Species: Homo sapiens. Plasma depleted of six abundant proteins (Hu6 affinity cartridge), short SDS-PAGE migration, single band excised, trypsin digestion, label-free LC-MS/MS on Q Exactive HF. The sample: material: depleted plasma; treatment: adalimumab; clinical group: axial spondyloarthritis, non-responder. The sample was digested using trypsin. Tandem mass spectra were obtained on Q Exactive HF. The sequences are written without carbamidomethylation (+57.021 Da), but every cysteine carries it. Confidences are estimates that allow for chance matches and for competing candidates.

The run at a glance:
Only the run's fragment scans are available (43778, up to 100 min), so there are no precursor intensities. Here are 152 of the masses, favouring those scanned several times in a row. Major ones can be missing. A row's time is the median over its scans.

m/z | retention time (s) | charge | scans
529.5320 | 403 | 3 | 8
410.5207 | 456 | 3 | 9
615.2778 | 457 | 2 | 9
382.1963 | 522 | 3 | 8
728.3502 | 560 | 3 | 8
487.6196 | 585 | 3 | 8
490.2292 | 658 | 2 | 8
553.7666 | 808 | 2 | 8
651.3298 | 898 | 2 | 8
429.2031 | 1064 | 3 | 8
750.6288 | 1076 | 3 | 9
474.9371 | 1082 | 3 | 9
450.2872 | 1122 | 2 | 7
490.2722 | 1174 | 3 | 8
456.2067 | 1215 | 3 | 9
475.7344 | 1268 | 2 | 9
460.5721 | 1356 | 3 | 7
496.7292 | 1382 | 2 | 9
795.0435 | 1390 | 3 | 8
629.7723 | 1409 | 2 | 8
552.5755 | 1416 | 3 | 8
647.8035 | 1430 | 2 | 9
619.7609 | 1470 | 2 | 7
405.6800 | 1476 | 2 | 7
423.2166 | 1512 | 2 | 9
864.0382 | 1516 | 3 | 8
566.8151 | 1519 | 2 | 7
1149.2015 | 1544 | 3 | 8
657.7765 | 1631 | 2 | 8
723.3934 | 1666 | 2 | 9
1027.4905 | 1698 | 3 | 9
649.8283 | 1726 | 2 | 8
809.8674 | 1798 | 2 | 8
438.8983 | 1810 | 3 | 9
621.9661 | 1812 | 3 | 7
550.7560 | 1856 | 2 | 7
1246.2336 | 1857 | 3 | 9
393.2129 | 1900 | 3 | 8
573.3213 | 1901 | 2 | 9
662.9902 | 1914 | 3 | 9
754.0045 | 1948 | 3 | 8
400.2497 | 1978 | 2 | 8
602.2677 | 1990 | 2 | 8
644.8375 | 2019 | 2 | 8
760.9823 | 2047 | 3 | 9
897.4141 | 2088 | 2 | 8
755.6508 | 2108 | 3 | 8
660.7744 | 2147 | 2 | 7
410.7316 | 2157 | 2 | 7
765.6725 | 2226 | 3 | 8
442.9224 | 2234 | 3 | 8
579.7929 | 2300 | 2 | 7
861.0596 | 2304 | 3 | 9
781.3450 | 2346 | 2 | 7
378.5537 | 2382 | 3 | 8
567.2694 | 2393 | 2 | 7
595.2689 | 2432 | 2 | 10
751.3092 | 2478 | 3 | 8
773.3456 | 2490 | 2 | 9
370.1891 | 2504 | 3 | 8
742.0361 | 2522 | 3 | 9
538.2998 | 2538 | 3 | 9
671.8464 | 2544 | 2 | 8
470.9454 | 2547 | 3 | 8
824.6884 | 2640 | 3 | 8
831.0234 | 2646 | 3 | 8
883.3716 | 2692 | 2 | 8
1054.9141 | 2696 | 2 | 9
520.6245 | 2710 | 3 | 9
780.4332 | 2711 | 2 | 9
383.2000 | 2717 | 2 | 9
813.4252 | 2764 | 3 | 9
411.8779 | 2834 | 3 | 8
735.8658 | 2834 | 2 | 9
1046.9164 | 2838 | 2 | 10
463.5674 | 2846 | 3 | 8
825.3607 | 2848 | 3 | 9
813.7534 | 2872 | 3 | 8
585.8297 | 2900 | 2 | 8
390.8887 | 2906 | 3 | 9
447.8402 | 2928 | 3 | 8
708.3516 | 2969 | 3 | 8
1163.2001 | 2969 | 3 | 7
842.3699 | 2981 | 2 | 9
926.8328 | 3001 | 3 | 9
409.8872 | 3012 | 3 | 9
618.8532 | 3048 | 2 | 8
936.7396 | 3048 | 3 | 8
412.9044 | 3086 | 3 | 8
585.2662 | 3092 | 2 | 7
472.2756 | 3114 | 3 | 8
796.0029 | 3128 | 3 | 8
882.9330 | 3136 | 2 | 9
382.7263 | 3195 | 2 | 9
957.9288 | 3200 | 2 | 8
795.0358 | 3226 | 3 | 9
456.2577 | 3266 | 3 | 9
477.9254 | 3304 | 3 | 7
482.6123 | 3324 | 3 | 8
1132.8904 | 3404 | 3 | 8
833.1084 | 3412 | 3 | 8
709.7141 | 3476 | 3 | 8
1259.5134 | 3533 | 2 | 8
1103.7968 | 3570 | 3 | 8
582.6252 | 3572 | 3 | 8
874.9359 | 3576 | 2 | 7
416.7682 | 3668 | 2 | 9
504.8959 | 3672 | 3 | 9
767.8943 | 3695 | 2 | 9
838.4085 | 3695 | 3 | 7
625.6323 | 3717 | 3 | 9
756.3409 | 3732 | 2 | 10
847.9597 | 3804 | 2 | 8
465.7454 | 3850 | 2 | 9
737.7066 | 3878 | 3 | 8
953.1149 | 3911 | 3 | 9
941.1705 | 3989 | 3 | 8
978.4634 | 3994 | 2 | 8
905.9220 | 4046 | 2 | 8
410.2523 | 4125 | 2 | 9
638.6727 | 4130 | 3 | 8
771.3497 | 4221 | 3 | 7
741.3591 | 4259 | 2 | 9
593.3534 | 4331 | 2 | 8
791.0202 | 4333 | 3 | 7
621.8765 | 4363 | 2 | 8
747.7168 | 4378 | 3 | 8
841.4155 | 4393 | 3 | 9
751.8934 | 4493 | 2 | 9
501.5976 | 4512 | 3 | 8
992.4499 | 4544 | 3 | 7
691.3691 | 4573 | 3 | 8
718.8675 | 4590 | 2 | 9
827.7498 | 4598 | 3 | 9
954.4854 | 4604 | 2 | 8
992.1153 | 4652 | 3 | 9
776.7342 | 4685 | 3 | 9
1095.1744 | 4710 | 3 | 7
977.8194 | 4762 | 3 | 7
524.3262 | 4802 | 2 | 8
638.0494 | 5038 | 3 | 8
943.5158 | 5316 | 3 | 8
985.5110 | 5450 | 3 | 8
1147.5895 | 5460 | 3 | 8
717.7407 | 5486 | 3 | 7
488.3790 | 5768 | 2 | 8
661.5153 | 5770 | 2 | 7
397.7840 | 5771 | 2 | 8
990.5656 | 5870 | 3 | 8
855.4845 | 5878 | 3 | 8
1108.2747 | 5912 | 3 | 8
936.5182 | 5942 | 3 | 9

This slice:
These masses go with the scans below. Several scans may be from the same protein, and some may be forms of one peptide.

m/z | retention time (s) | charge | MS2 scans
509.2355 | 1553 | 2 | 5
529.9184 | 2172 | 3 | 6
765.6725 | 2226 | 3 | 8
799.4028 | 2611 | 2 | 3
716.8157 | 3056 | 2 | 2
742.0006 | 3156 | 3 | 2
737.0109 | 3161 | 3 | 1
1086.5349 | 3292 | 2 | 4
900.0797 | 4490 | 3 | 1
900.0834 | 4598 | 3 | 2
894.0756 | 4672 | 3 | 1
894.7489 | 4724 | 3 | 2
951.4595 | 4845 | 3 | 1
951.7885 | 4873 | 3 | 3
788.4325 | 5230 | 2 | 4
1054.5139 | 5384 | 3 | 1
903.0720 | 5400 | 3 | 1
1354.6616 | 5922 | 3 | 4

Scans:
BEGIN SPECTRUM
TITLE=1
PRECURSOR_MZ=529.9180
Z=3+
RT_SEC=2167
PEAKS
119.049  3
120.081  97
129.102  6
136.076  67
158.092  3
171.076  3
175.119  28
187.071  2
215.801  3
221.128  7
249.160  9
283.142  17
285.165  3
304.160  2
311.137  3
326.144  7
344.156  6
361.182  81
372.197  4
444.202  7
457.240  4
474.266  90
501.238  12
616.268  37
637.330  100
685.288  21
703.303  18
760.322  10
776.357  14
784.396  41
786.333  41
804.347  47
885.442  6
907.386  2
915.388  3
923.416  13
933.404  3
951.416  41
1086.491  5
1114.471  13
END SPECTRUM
Annotation: immonium F = 120.081 | immonium Y = 136.076 | y1-17 = 158.092 | y1 = 175.119 | int GE = 187.071 | int FY-28 = 283.142 | b2 = 285.165 | y2 = 304.160 | int FY = 311.137 | y3-17 = 344.156 | y3 = 361.182 | b3 = 372.197 | y4-17 = 457.240 | y4 = 474.266 | b4 = 501.238 | b5 = 616.268 | y5 = 637.330 | b6-18 = 685.288 | b6 = 703.303 | y6 = 784.396 | b7-18 = 786.333 | b7 = 804.347 | y7 = 885.442 | a8 = 923.416 | b8-18 = 933.404 | b8 = 951.416 | b9 = 1114.471
Candidate: RQSEDSTFYLGER
Reliability: near certain
Competing matches: none

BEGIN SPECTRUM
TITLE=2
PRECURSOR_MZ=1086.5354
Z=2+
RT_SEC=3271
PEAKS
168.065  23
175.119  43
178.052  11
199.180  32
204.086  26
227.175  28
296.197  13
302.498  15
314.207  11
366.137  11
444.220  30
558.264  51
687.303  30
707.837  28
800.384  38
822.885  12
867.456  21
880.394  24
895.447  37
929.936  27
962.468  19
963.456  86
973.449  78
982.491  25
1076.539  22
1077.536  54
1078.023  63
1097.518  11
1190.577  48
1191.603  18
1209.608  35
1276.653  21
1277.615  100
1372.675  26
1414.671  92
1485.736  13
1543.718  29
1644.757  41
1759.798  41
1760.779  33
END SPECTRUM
Annotation: y1 = 175.119 | a2 = 199.180 | b2 = 227.175 | b3-18 = 296.197 | b3 = 314.207 | y4 = 444.220 | y5 = 558.264 | y6 = 687.303 | y12(2+) = 707.837 | y7 = 800.384 | y14(2+) = 822.885 | a8 = 867.456 | y15(2+) = 880.394 | b8 = 895.447 | y16(2+) = 929.936 | y8 = 963.456 | y17(2+) = 973.449 | b9 = 982.491 | y9 = 1076.539 | precursor-18(2+) = 1077.536 | precursor-17(2+) = 1078.023 | y10 = 1190.577 | b11-18 = 1191.603 | b11 = 1209.608 | y11 = 1277.615 | b12 = 1372.675 | y12 = 1414.671 | b13 = 1485.736 | y13 = 1543.718 | y14 = 1644.757 | y15 = 1759.798
Candidate: LISVDTEHSNIYLQ[Deamidated]NGPDR
Reliability: very likely
Competing matches: LISVDTEHSNIYLQN[Deamidated]GPDR [long shot]
The peaks do not settle the modification site.

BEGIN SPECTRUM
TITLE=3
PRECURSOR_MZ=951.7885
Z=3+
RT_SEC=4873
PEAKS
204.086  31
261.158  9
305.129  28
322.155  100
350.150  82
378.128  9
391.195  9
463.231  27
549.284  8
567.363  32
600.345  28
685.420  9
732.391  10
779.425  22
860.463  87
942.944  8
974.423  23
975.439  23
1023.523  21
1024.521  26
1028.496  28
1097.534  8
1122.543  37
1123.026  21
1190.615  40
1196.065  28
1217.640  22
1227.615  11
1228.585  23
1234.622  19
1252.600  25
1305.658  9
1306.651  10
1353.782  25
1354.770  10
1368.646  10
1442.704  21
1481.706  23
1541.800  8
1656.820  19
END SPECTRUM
Annotation: y2 = 261.158 | a2 = 322.155 | b2 = 350.150 | b3 = 463.231 | y7 = 732.391 | y19(2+) = 1028.496 | y21(2+) = 1122.543 | y22(2+) = 1196.065 | y11 = 1234.622 | y23(2+) = 1252.600 | y12 = 1305.658 | y12 isotope = 1306.651 | y13 = 1442.704 | y14 = 1541.800 | y15 = 1656.820
Candidate: WYLFGMGNEVDVHAAFFHGQ[Deamidated]ALTNK
Reliability: likely
Competing matches: WYLFGMGNEVDVHAAFFHGQALTN[Deamidated]K [long shot]
The peaks do not settle the modification site.

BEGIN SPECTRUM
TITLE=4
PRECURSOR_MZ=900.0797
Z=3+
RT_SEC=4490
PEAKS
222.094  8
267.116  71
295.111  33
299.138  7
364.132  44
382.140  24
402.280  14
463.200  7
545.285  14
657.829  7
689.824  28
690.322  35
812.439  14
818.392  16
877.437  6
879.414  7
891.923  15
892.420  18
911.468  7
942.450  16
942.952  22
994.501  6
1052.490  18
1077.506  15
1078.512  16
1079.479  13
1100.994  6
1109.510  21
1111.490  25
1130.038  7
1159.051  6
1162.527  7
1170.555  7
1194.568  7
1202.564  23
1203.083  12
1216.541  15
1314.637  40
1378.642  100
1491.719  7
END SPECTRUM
Annotation: a2 = 267.116 | b2 = 295.111 | b3-18 = 364.132 | b3 = 382.140 | y3 = 402.280 | b4-18 = 463.200 | y12-64(2+) = 657.829 | y12(2+) = 689.824 | y12(2+) isotope = 690.322 | y15(2+) = 818.392 | y16(2+) = 891.923 | y16(2+) isotope = 892.420 | y17(2+) = 942.450 | y17(2+) isotope = 942.952 | y19(2+) = 1052.490 | y20-17(2+) = 1100.994 | y20(2+) = 1109.510 | y9 = 1111.490 | y21(2+) = 1159.051 | y22(2+) = 1202.564 | y12-64 = 1314.637 | y12 = 1378.642 | y13 = 1491.719
Candidate: MYSVNGYTFGSLPGLSM[Oxidation]CAEDRVK
Reliability: very likely
Competing matches: none

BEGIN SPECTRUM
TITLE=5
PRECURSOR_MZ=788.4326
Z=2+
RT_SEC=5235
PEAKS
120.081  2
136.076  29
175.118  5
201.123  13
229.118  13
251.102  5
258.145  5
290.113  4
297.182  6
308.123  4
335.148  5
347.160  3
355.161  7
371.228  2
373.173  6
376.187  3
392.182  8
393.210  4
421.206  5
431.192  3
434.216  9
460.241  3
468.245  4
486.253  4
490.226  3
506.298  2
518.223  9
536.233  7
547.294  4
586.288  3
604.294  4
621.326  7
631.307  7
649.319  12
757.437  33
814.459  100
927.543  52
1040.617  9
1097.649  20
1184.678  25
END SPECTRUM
Annotation: immonium Y = 136.076 | y1 = 175.118 | a2 = 201.123 | b2 = 229.118 | int YS = 251.102 | int SGL = 258.145 | int YSG-18 = 290.113 | int YSG = 308.123 | y2 = 335.148 | int SGLI = 371.228 | b3 = 392.182 | int LYSG = 421.206 | y3 = 434.216 | b5-18 = 518.223 | b5 = 536.233 | y4 = 547.294 | a6 = 621.326 | b6-18 = 631.307 | b6 = 649.319 | y6 = 757.437 | y7 = 814.459 | y8 = 927.543 | y9 = 1040.617 | y10 = 1097.649 | y11 = 1184.678
Candidate: DLYSGLIGPLIVCR
Reliability: near certain
Competing matches: none

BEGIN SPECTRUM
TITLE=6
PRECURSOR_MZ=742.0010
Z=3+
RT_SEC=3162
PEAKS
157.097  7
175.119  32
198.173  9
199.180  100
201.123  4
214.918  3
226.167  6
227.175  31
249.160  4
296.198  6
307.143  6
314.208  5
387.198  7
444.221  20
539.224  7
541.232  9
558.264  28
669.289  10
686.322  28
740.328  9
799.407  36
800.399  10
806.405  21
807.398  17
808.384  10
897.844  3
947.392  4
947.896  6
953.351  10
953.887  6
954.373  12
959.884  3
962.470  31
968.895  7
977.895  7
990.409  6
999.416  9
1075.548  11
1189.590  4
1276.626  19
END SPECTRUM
Relative to scan 2, the neutral mass is about 51.92 Da heavier. The peaks in common include that scan's b2, b3, y1, y4 and y5. Moved by the same mass, divided by the ion's charge: that scan's y17(2+) to 999.416.
Annotation: y1 = 175.119 | a2 = 199.180 | int IS = 201.123 | b2 = 227.175 | b3-18 = 296.198 | b3 = 314.208 | y3 = 387.198 | y4 = 444.221 | y5-17 = 541.232 | y5 = 558.264 | y6-17 = 669.289 | y6 = 686.322 | y7 = 799.407 | y15-17(2+) = 897.844 | y16-17(2+) = 947.392 | y16-17(2+) isotope = 947.896 | y8 = 962.470 | y17-18(2+) = 990.409 | y17(2+) = 999.416 | y9 = 1075.548 | y10 = 1189.590 | y11 = 1276.626
Candidate: LISVDTEHSNIYLQNGPDR with an iron(III) ion in place of three protons (+52.911 Da) (unlocalised)
Reliability: very likely
Competing matches: none

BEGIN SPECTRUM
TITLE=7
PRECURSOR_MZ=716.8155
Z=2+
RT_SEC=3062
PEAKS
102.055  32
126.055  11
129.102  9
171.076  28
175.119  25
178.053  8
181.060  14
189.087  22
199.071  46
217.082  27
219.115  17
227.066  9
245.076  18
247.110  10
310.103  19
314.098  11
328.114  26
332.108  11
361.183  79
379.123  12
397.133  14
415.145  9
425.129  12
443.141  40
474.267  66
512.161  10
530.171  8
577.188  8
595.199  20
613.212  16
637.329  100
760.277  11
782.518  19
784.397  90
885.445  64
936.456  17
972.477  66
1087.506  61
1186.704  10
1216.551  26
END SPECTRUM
Against scan 1, the neutral mass is about 155.12 Da lighter. The peaks in common include that scan's y1, y3, y4, y5, y6 and y7. Moved by the same mass: scan 1's b3 to 217.082 (b2 here).
Annotation: a1 = 102.055 | y1 = 175.119 | a2 = 189.087 | b2-18 = 199.071 | b2 = 217.082 | int ED-18 = 227.066 | int ED = 245.076 | int SED-18 = 314.098 | b3-18 = 328.114 | int SED = 332.108 | y3 = 361.183 | b4-18 = 443.141 | y4 = 474.267 | b5-18 = 530.171 | y5 = 637.329 | y6 = 784.397 | y7 = 885.445 | y8 = 972.477 | y9 = 1087.506 | y10 = 1216.551
Candidate: Q[Deamidated]SEDSTFYLGER
Reliability: near certain
Competing matches: none

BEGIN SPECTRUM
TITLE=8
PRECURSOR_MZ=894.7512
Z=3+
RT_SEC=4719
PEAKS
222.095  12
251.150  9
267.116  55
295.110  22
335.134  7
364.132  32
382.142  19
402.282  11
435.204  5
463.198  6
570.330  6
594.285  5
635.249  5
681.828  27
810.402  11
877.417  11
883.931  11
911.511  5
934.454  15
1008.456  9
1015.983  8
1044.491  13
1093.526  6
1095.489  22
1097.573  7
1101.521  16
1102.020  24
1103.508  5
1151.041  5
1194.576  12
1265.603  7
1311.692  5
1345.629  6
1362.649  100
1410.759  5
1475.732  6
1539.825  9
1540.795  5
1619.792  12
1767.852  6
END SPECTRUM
Against scan 4, this peptide measures about 15.99 Da lighter. Recurring here: that scan's b2, b3 and y3. Shifted by that mass, divided by the ion's charge: that scan's y9 to 1095.489, y12 to 1362.649, y12(2+) to 681.828, y13 to 1475.732, y15(2+) to 810.402.
Annotation: a2 = 267.116 | b2 = 295.110 | int NGY = 335.134 | b3-18 = 364.132 | b3 = 382.142 | y3 = 402.282 | b4-18 = 463.198 | b6-17 = 635.249 | y12(2+) = 681.828 | y15(2+) = 810.402 | y7 = 877.417 | y16(2+) = 883.931 | y17(2+) = 934.454 | y8 = 1008.456 | y18(2+) = 1015.983 | y19(2+) = 1044.491 | y9 = 1095.489 | y20(2+) = 1101.521 | y20(2+) isotope = 1102.020 | y21(2+) = 1151.041 | y22(2+) = 1194.576 | y11 = 1265.603 | y12-17 = 1345.629 | y12 = 1362.649 | y13 = 1475.732 | y15 = 1619.792
Candidate: MYSVNGYTFGSLPGLSMCAEDRVK
Reliability: near certain
Competing matches: none

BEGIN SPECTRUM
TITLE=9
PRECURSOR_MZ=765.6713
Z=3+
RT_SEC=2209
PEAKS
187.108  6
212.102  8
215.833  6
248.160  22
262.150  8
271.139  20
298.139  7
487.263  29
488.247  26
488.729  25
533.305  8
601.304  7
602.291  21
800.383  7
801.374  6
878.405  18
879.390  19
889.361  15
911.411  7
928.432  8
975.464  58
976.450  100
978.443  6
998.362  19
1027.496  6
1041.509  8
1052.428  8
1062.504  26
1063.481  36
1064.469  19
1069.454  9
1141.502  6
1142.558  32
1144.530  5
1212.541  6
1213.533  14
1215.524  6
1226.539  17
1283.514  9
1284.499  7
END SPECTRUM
Annotation: int PN = 212.102 | y2 = 262.150 | y4 = 488.247 | y8(2+) = 488.729 | y5 = 602.291 | y7 = 879.390 | b8-17 = 889.361 | y8 = 976.450 | b9-17 = 1052.428 | y9 = 1063.481 | b9 = 1069.454 | y10 = 1226.539
Candidate: FN[Deamidated]KNNEGTYYSPNYNPQ[Deamidated]SR
Reliability: long shot
Competing matches: FNKN[Deamidated]NEGTYYSPNYNPQ[Deamidated]SR [long shot]; FNKNN[Deamidated]EGTYYSPNYNPQ[Deamidated]SR [long shot]; FN[Deamidated]KNNEGTYYSPNYN[Deamidated]PQSR [long shot]
The peaks do not settle the modification site.

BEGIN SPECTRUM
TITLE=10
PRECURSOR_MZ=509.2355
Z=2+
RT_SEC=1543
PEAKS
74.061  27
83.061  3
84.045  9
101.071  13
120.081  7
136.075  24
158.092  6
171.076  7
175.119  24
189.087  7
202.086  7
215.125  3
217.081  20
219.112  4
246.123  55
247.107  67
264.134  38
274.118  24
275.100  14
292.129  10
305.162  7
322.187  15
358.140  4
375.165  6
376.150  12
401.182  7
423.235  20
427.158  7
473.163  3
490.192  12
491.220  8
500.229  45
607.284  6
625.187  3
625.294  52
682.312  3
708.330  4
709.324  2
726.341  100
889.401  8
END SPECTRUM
Annotation: immonium T = 74.061 | immonium Q-17 = 84.045 | a1 = 101.071 | immonium F = 120.081 | immonium Y = 136.075 | y1-17 = 158.092 | int ST-18 = 171.076 | y1 = 175.119 | int ST = 189.087 | int TD = 217.081 | a2 = 264.134 | b2-18 = 274.118 | b2-17 = 275.100 | b2 = 292.129 | y2-17 = 305.162 | y2 = 322.187 | b3-18 = 375.165 | b3-17 = 376.150 | y3 = 423.235 | b4-18 = 490.192 | precursor-18(2+) = 500.229 | y5-18 = 607.284 | y5 = 625.294 | y6-18 = 708.330 | y6 = 726.341 | y7 = 889.401
Candidate: QYTDSTFR
Reliability: near certain
Competing matches: none

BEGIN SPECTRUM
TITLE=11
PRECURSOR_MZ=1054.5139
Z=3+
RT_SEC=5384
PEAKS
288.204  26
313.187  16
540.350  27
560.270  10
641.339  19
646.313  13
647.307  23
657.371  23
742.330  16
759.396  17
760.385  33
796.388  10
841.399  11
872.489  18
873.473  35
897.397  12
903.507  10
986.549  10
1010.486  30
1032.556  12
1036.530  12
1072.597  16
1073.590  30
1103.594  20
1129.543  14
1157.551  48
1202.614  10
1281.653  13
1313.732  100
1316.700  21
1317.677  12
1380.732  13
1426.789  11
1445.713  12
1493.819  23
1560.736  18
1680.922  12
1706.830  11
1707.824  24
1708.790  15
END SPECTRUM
Annotation: y2 = 288.204 | int PTVFD = 560.270 | y5 = 647.307 | y6 = 760.385 | y7 = 873.473 | b7 = 897.397 | y8 = 986.549 | b8 = 1010.486 | y9 = 1073.590 | b9 = 1157.551 | y10 = 1202.614 | y12 = 1445.713 | y13 = 1560.736 | y14 = 1707.824
Candidate: DVDKEFYLFPTVFDENESLLLEDN[Deamidated]IR
Reliability: near certain
Competing matches: none

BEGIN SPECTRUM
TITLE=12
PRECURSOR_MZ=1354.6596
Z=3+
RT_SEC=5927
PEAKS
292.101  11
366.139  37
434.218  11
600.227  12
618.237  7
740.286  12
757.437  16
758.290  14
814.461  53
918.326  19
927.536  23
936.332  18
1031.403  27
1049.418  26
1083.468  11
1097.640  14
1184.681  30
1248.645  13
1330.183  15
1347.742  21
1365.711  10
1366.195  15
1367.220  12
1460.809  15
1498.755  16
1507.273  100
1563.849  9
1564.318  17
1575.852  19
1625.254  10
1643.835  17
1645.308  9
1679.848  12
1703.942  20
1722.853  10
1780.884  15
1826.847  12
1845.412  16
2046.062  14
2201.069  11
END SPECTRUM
Compared with scan 5, the neutral mass is about 2486.11 Da heavier. Recurring here: scan 5's y3, y6, y7, y8, y10 and y11.
Annotation: y3 = 434.218 | b7-18 = 600.227 | b7 = 618.237 | y6 = 757.437 | b9-18 = 758.290 | y7 = 814.461 | b10-18 = 918.326 | y8 = 927.536 | b10 = 936.332 | b11-18 = 1031.403 | b11 = 1049.418 | y10 = 1097.640 | y11 = 1184.681 | y22(2+) = 1248.645 | y23(2+) = 1330.183 | y12 = 1347.742 | y24(2+) = 1365.711 | y13 = 1460.809 | y26-17(2+) = 1498.755 | y26(2+) = 1507.273 | y14 = 1575.852 | y28(2+) = 1643.835 | y15 = 1703.942 | y30(2+) = 1722.853
Candidate: SGAGTEDSACIPWAYYSTVDQVKDLYSGLIGPLIVCR
Reliability: very likely
Competing matches: none

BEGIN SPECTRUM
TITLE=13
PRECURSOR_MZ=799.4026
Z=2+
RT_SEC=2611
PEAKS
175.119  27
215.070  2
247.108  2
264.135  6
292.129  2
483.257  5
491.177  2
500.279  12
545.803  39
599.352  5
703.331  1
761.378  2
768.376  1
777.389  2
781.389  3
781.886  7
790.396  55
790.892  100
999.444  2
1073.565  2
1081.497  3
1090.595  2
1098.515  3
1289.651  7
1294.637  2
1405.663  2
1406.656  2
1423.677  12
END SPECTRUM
Annotation: y1 = 175.119 | a2 = 264.135 | b2 = 292.129 | y4-17 = 483.257 | b4-17 = 491.177 | y4 = 500.279 | y9(2+) = 545.803 | y5 = 599.352 | b12-18(2+) = 703.331 | precursor-18(2+) = 790.396 | precursor-17(2+) = 790.892 | b8 = 999.444 | y9-17 = 1073.565 | b9-17 = 1081.497 | y9 = 1090.595 | b9 = 1098.515 | y11-17 = 1289.651 | b11 = 1294.637 | b12-18 = 1405.663 | b12-17 = 1406.656 | b12 = 1423.677
Candidate: QYTDSTFRVPVER
Reliability: near certain
Competing matches: none

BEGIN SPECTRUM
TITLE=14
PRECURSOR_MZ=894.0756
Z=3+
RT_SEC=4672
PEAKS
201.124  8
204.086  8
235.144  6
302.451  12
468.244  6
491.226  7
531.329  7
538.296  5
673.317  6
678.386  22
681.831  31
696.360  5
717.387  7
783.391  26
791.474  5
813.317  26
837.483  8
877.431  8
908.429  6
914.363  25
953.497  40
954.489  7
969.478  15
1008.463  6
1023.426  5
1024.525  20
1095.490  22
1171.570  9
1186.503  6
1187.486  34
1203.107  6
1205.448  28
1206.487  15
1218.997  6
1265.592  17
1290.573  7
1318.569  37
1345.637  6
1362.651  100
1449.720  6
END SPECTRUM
Annotation: int SL = 201.124 | y12-17(2+) = 673.317 | y12(2+) = 681.831 | y6 = 717.387 | b7 = 813.317 | y7 = 877.431 | b8 = 914.363 | y8 = 1008.463 | y9 = 1095.490 | b11-18 = 1187.486 | y11 = 1265.592 | a12 = 1290.573 | b12 = 1318.569 | y12-17 = 1345.637 | y12 = 1362.651
Candidate: M[Oxidation]YS[Dehydrated]VNGYTFGSLPGLSMCAEDRVK
Reliability: long shot
Competing matches: M[Oxidation]YSVNGYT[Dehydrated]FGSLPGLSMCAEDRVK [long shot]; M[Oxidation]YSVNGYTFGS[Dehydrated]LPGLSMCAEDRVK [long shot]
The peaks do not settle the modification site.

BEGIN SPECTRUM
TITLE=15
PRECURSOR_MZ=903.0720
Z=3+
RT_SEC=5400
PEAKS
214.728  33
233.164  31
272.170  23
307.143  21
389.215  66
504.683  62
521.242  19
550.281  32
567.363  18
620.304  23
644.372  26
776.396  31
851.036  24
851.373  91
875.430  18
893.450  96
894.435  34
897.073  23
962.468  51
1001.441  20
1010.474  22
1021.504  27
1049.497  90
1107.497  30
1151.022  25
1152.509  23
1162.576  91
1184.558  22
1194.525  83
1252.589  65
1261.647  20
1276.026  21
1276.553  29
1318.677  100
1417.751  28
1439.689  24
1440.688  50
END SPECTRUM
Annotation: y2 = 272.170 | int LEMF = 521.242 | y4 = 550.281 | y21(3+) = 851.036 | y7-18 = 875.430 | y7 = 893.450 | precursor-18(3+) = 897.073 | y8 = 1021.504 | y18(2+) = 1107.497 | y19(2+) = 1151.022 | y9 = 1184.558 | y20(2+) = 1194.525 | y12 = 1439.689
Candidate: GVYSSDVFDIFPGTYQTLEMFPR plus a calcium ion in place of two protons (+37.947 Da), site not determined
Reliability: toss-up
Competing matches: none

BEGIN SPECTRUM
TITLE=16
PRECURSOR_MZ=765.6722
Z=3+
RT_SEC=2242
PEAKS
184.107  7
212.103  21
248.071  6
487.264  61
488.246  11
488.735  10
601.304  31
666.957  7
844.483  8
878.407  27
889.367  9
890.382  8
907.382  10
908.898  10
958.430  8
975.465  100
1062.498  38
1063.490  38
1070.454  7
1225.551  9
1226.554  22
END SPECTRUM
Annotation: int PN-28 = 184.107 | int PN = 212.103 | y4 = 487.264 | y5 = 601.304 | y7 = 878.407 | b8-18 = 889.367 | b8 = 907.382 | y8-17 = 958.430 | y8 = 975.465 | y9 = 1062.498 | b9 = 1070.454 | y10 = 1225.551
Candidate: FN[Deamidated]KN[Deamidated]NEGTYYSPNYNPQSR
Reliability: long shot
Competing matches: FN[Deamidated]KNN[Deamidated]EGTYYSPNYNPQSR [long shot]; FNKN[Deamidated]N[Deamidated]EGTYYSPNYNPQSR [long shot]
The peaks do not settle the modification site.

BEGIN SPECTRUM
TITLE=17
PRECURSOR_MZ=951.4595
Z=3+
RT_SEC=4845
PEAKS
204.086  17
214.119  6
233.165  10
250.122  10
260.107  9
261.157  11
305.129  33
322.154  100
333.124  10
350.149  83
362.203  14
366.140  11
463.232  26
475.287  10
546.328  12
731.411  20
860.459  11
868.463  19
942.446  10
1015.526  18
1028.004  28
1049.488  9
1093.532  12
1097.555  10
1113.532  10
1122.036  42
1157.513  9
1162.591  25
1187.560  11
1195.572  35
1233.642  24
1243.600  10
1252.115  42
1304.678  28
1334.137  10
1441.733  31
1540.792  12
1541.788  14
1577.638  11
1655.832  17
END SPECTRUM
Annotation: y2 = 261.157 | a2 = 322.154 | b2 = 350.149 | y3 = 362.203 | b3 = 463.232 | y4 = 475.287 | y5 = 546.328 | y7 = 731.411 | y8 = 868.463 | y9 = 1015.526 | y19(2+) = 1028.004 | y20(2+) = 1093.532 | y21-17(2+) = 1113.532 | y21(2+) = 1122.036 | y10 = 1162.591 | y22(2+) = 1195.572 | y11 = 1233.642 | y23-17(2+) = 1243.600 | y23(2+) = 1252.115 | y12 = 1304.678 | y13 = 1441.733 | y14 = 1540.792 | y14 isotope = 1541.788 | y15 = 1655.832
Candidate: WYLFGMGNEVDVHAAFFHGQALTNK
Reliability: near certain
Competing matches: none

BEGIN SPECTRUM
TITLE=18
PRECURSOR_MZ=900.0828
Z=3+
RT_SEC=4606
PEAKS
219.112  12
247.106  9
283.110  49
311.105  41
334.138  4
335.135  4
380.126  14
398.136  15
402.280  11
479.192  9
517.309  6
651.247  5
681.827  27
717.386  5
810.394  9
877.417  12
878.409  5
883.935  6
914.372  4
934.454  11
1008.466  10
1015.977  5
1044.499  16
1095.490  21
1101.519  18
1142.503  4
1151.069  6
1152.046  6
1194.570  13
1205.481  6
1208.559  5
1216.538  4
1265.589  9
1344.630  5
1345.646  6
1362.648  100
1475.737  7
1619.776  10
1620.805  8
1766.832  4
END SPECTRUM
Compared with scan 8, this peptide measures about 15.99 Da heavier. The peaks in common include that scan's y15, y15(2+), y16(2+), y17(2+), y18(2+), y19(2+), y20(2+) and y22(2+). Shifted by that mass: scan 8's b2 to 311.105, b3 to 398.136.
Annotation: b2-64 = 247.106 | a2 = 283.110 | b2 = 311.105 | b3-64 = 334.138 | int NGY = 335.135 | b3-18 = 380.126 | b3 = 398.136 | y3 = 402.280 | b4-18 = 479.192 | y4 = 517.309 | b6-17 = 651.247 | y12(2+) = 681.827 | y6 = 717.386 | y15(2+) = 810.394 | y7 = 877.417 | y16(2+) = 883.935 | b8-18 = 914.372 | y17(2+) = 934.454 | y8 = 1008.466 | y18(2+) = 1015.977 | y19(2+) = 1044.499 | y9 = 1095.490 | y20(2+) = 1101.519 | y22(2+) = 1194.570 | b11-18 = 1205.481 | y10 = 1208.559 | y11 = 1265.589 | y12-18 = 1344.630 | y12 = 1362.648 | y13 = 1475.737 | y15 = 1619.776 | y16 = 1766.832
Candidate: M[Oxidation]YSVNGYTFGSLPGLSMCAEDRVK
Reliability: near certain
Competing matches: none

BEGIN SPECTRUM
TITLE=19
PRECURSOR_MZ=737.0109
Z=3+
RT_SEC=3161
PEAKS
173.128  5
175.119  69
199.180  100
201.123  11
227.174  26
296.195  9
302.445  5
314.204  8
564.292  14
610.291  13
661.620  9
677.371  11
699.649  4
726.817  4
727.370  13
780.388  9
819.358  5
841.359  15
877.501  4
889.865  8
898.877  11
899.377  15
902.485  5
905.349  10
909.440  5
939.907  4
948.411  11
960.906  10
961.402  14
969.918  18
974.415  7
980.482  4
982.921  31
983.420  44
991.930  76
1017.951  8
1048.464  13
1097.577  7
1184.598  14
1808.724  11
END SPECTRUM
Annotation: int IS-28 = 173.128 | y1 = 175.119 | a2 = 199.180 | int IS = 201.123 | b2 = 227.174 | b3-18 = 296.195 | b3 = 314.204 | y17(3+) = 661.620 | y14(2+) = 841.359 | y15-18(2+) = 889.865 | y15(2+) = 898.877 | y15(2+) isotope = 899.377 | y16-17(2+) = 939.907 | y16(2+) = 948.411 | y17-18(2+) = 982.921 | y17-17(2+) = 983.420 | y17(2+) = 991.930 | b18(2+) = 1017.951 | y18(2+) = 1048.464
Candidate: LISVDTEHSNIYLQNGPDR with a calcium ion in place of two protons (+37.947 Da) (unlocalised)
Reliability: toss-up
Competing matches: none

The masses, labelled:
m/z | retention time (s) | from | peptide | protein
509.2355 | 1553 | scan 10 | QYTDSTFR | CP
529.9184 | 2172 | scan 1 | RQSEDSTFYLGER | CP
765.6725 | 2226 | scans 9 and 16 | FN[Deamidated]KN[Deamidated]NEGTYYSPNYNPQSR (site uncertain) | CP
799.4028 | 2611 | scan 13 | QYTDSTFRVPVER | CP
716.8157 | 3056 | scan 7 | Q[Deamidated]SEDSTFYLGER | CP
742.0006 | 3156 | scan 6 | LISVDTEHSNIYLQNGPDR with an iron(III) ion in place of three protons (+52.911 Da) (unlocalised) | CP
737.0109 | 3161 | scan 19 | LISVDTEHSNIYLQNGPDR plus a calcium ion in place of two protons (+37.947 Da), site not determined (only a guess) | CP, if the peptide is right
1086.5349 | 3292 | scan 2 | LISVDTEHSNIYLQ[Deamidated]NGPDR (site uncertain) | CP
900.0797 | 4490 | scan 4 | MYSVNGYTFGSLPGLSM[Oxidation]CAEDRVK | CP
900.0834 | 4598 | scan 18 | M[Oxidation]YSVNGYTFGSLPGLSMCAEDRVK | CP
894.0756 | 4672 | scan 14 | M[Oxidation]YS[Dehydrated]VNGYTFGSLPGLSMCAEDRVK (only a guess) | CP, if the peptide is right
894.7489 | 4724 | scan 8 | MYSVNGYTFGSLPGLSMCAEDRVK | CP
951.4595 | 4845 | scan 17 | WYLFGMGNEVDVHAAFFHGQALTNK | CP
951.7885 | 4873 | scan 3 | WYLFGMGNEVDVHAAFFHGQ[Deamidated]ALTNK (site uncertain) | CP
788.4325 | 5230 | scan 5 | DLYSGLIGPLIVCR | CP
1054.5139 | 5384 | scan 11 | DVDKEFYLFPTVFDENESLLLEDN[Deamidated]IR | CP
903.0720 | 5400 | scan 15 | GVYSSDVFDIFPGTYQTLEMFPR with a calcium ion in place of two protons (+37.947 Da); the site is not settled (only a guess) | CP, if the peptide is right
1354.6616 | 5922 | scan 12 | SGAGTEDSACIPWAYYSTVDQVKDLYSGLIGPLIVCR | CP

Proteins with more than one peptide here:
- Scans 1, 2, 3, 4, 5, 6, 7, 8, 10, 11, 12, 13, 16, 17 and 18: 11 peptides of Ceruloplasmin (CP, P00450). These scans cover residues 44-62, 259-307, 482-500, 573-598, 720-732, 786-798 and 865-901 of its 1065 residues. Scans 9, 14, 15 and 19 may belong here too.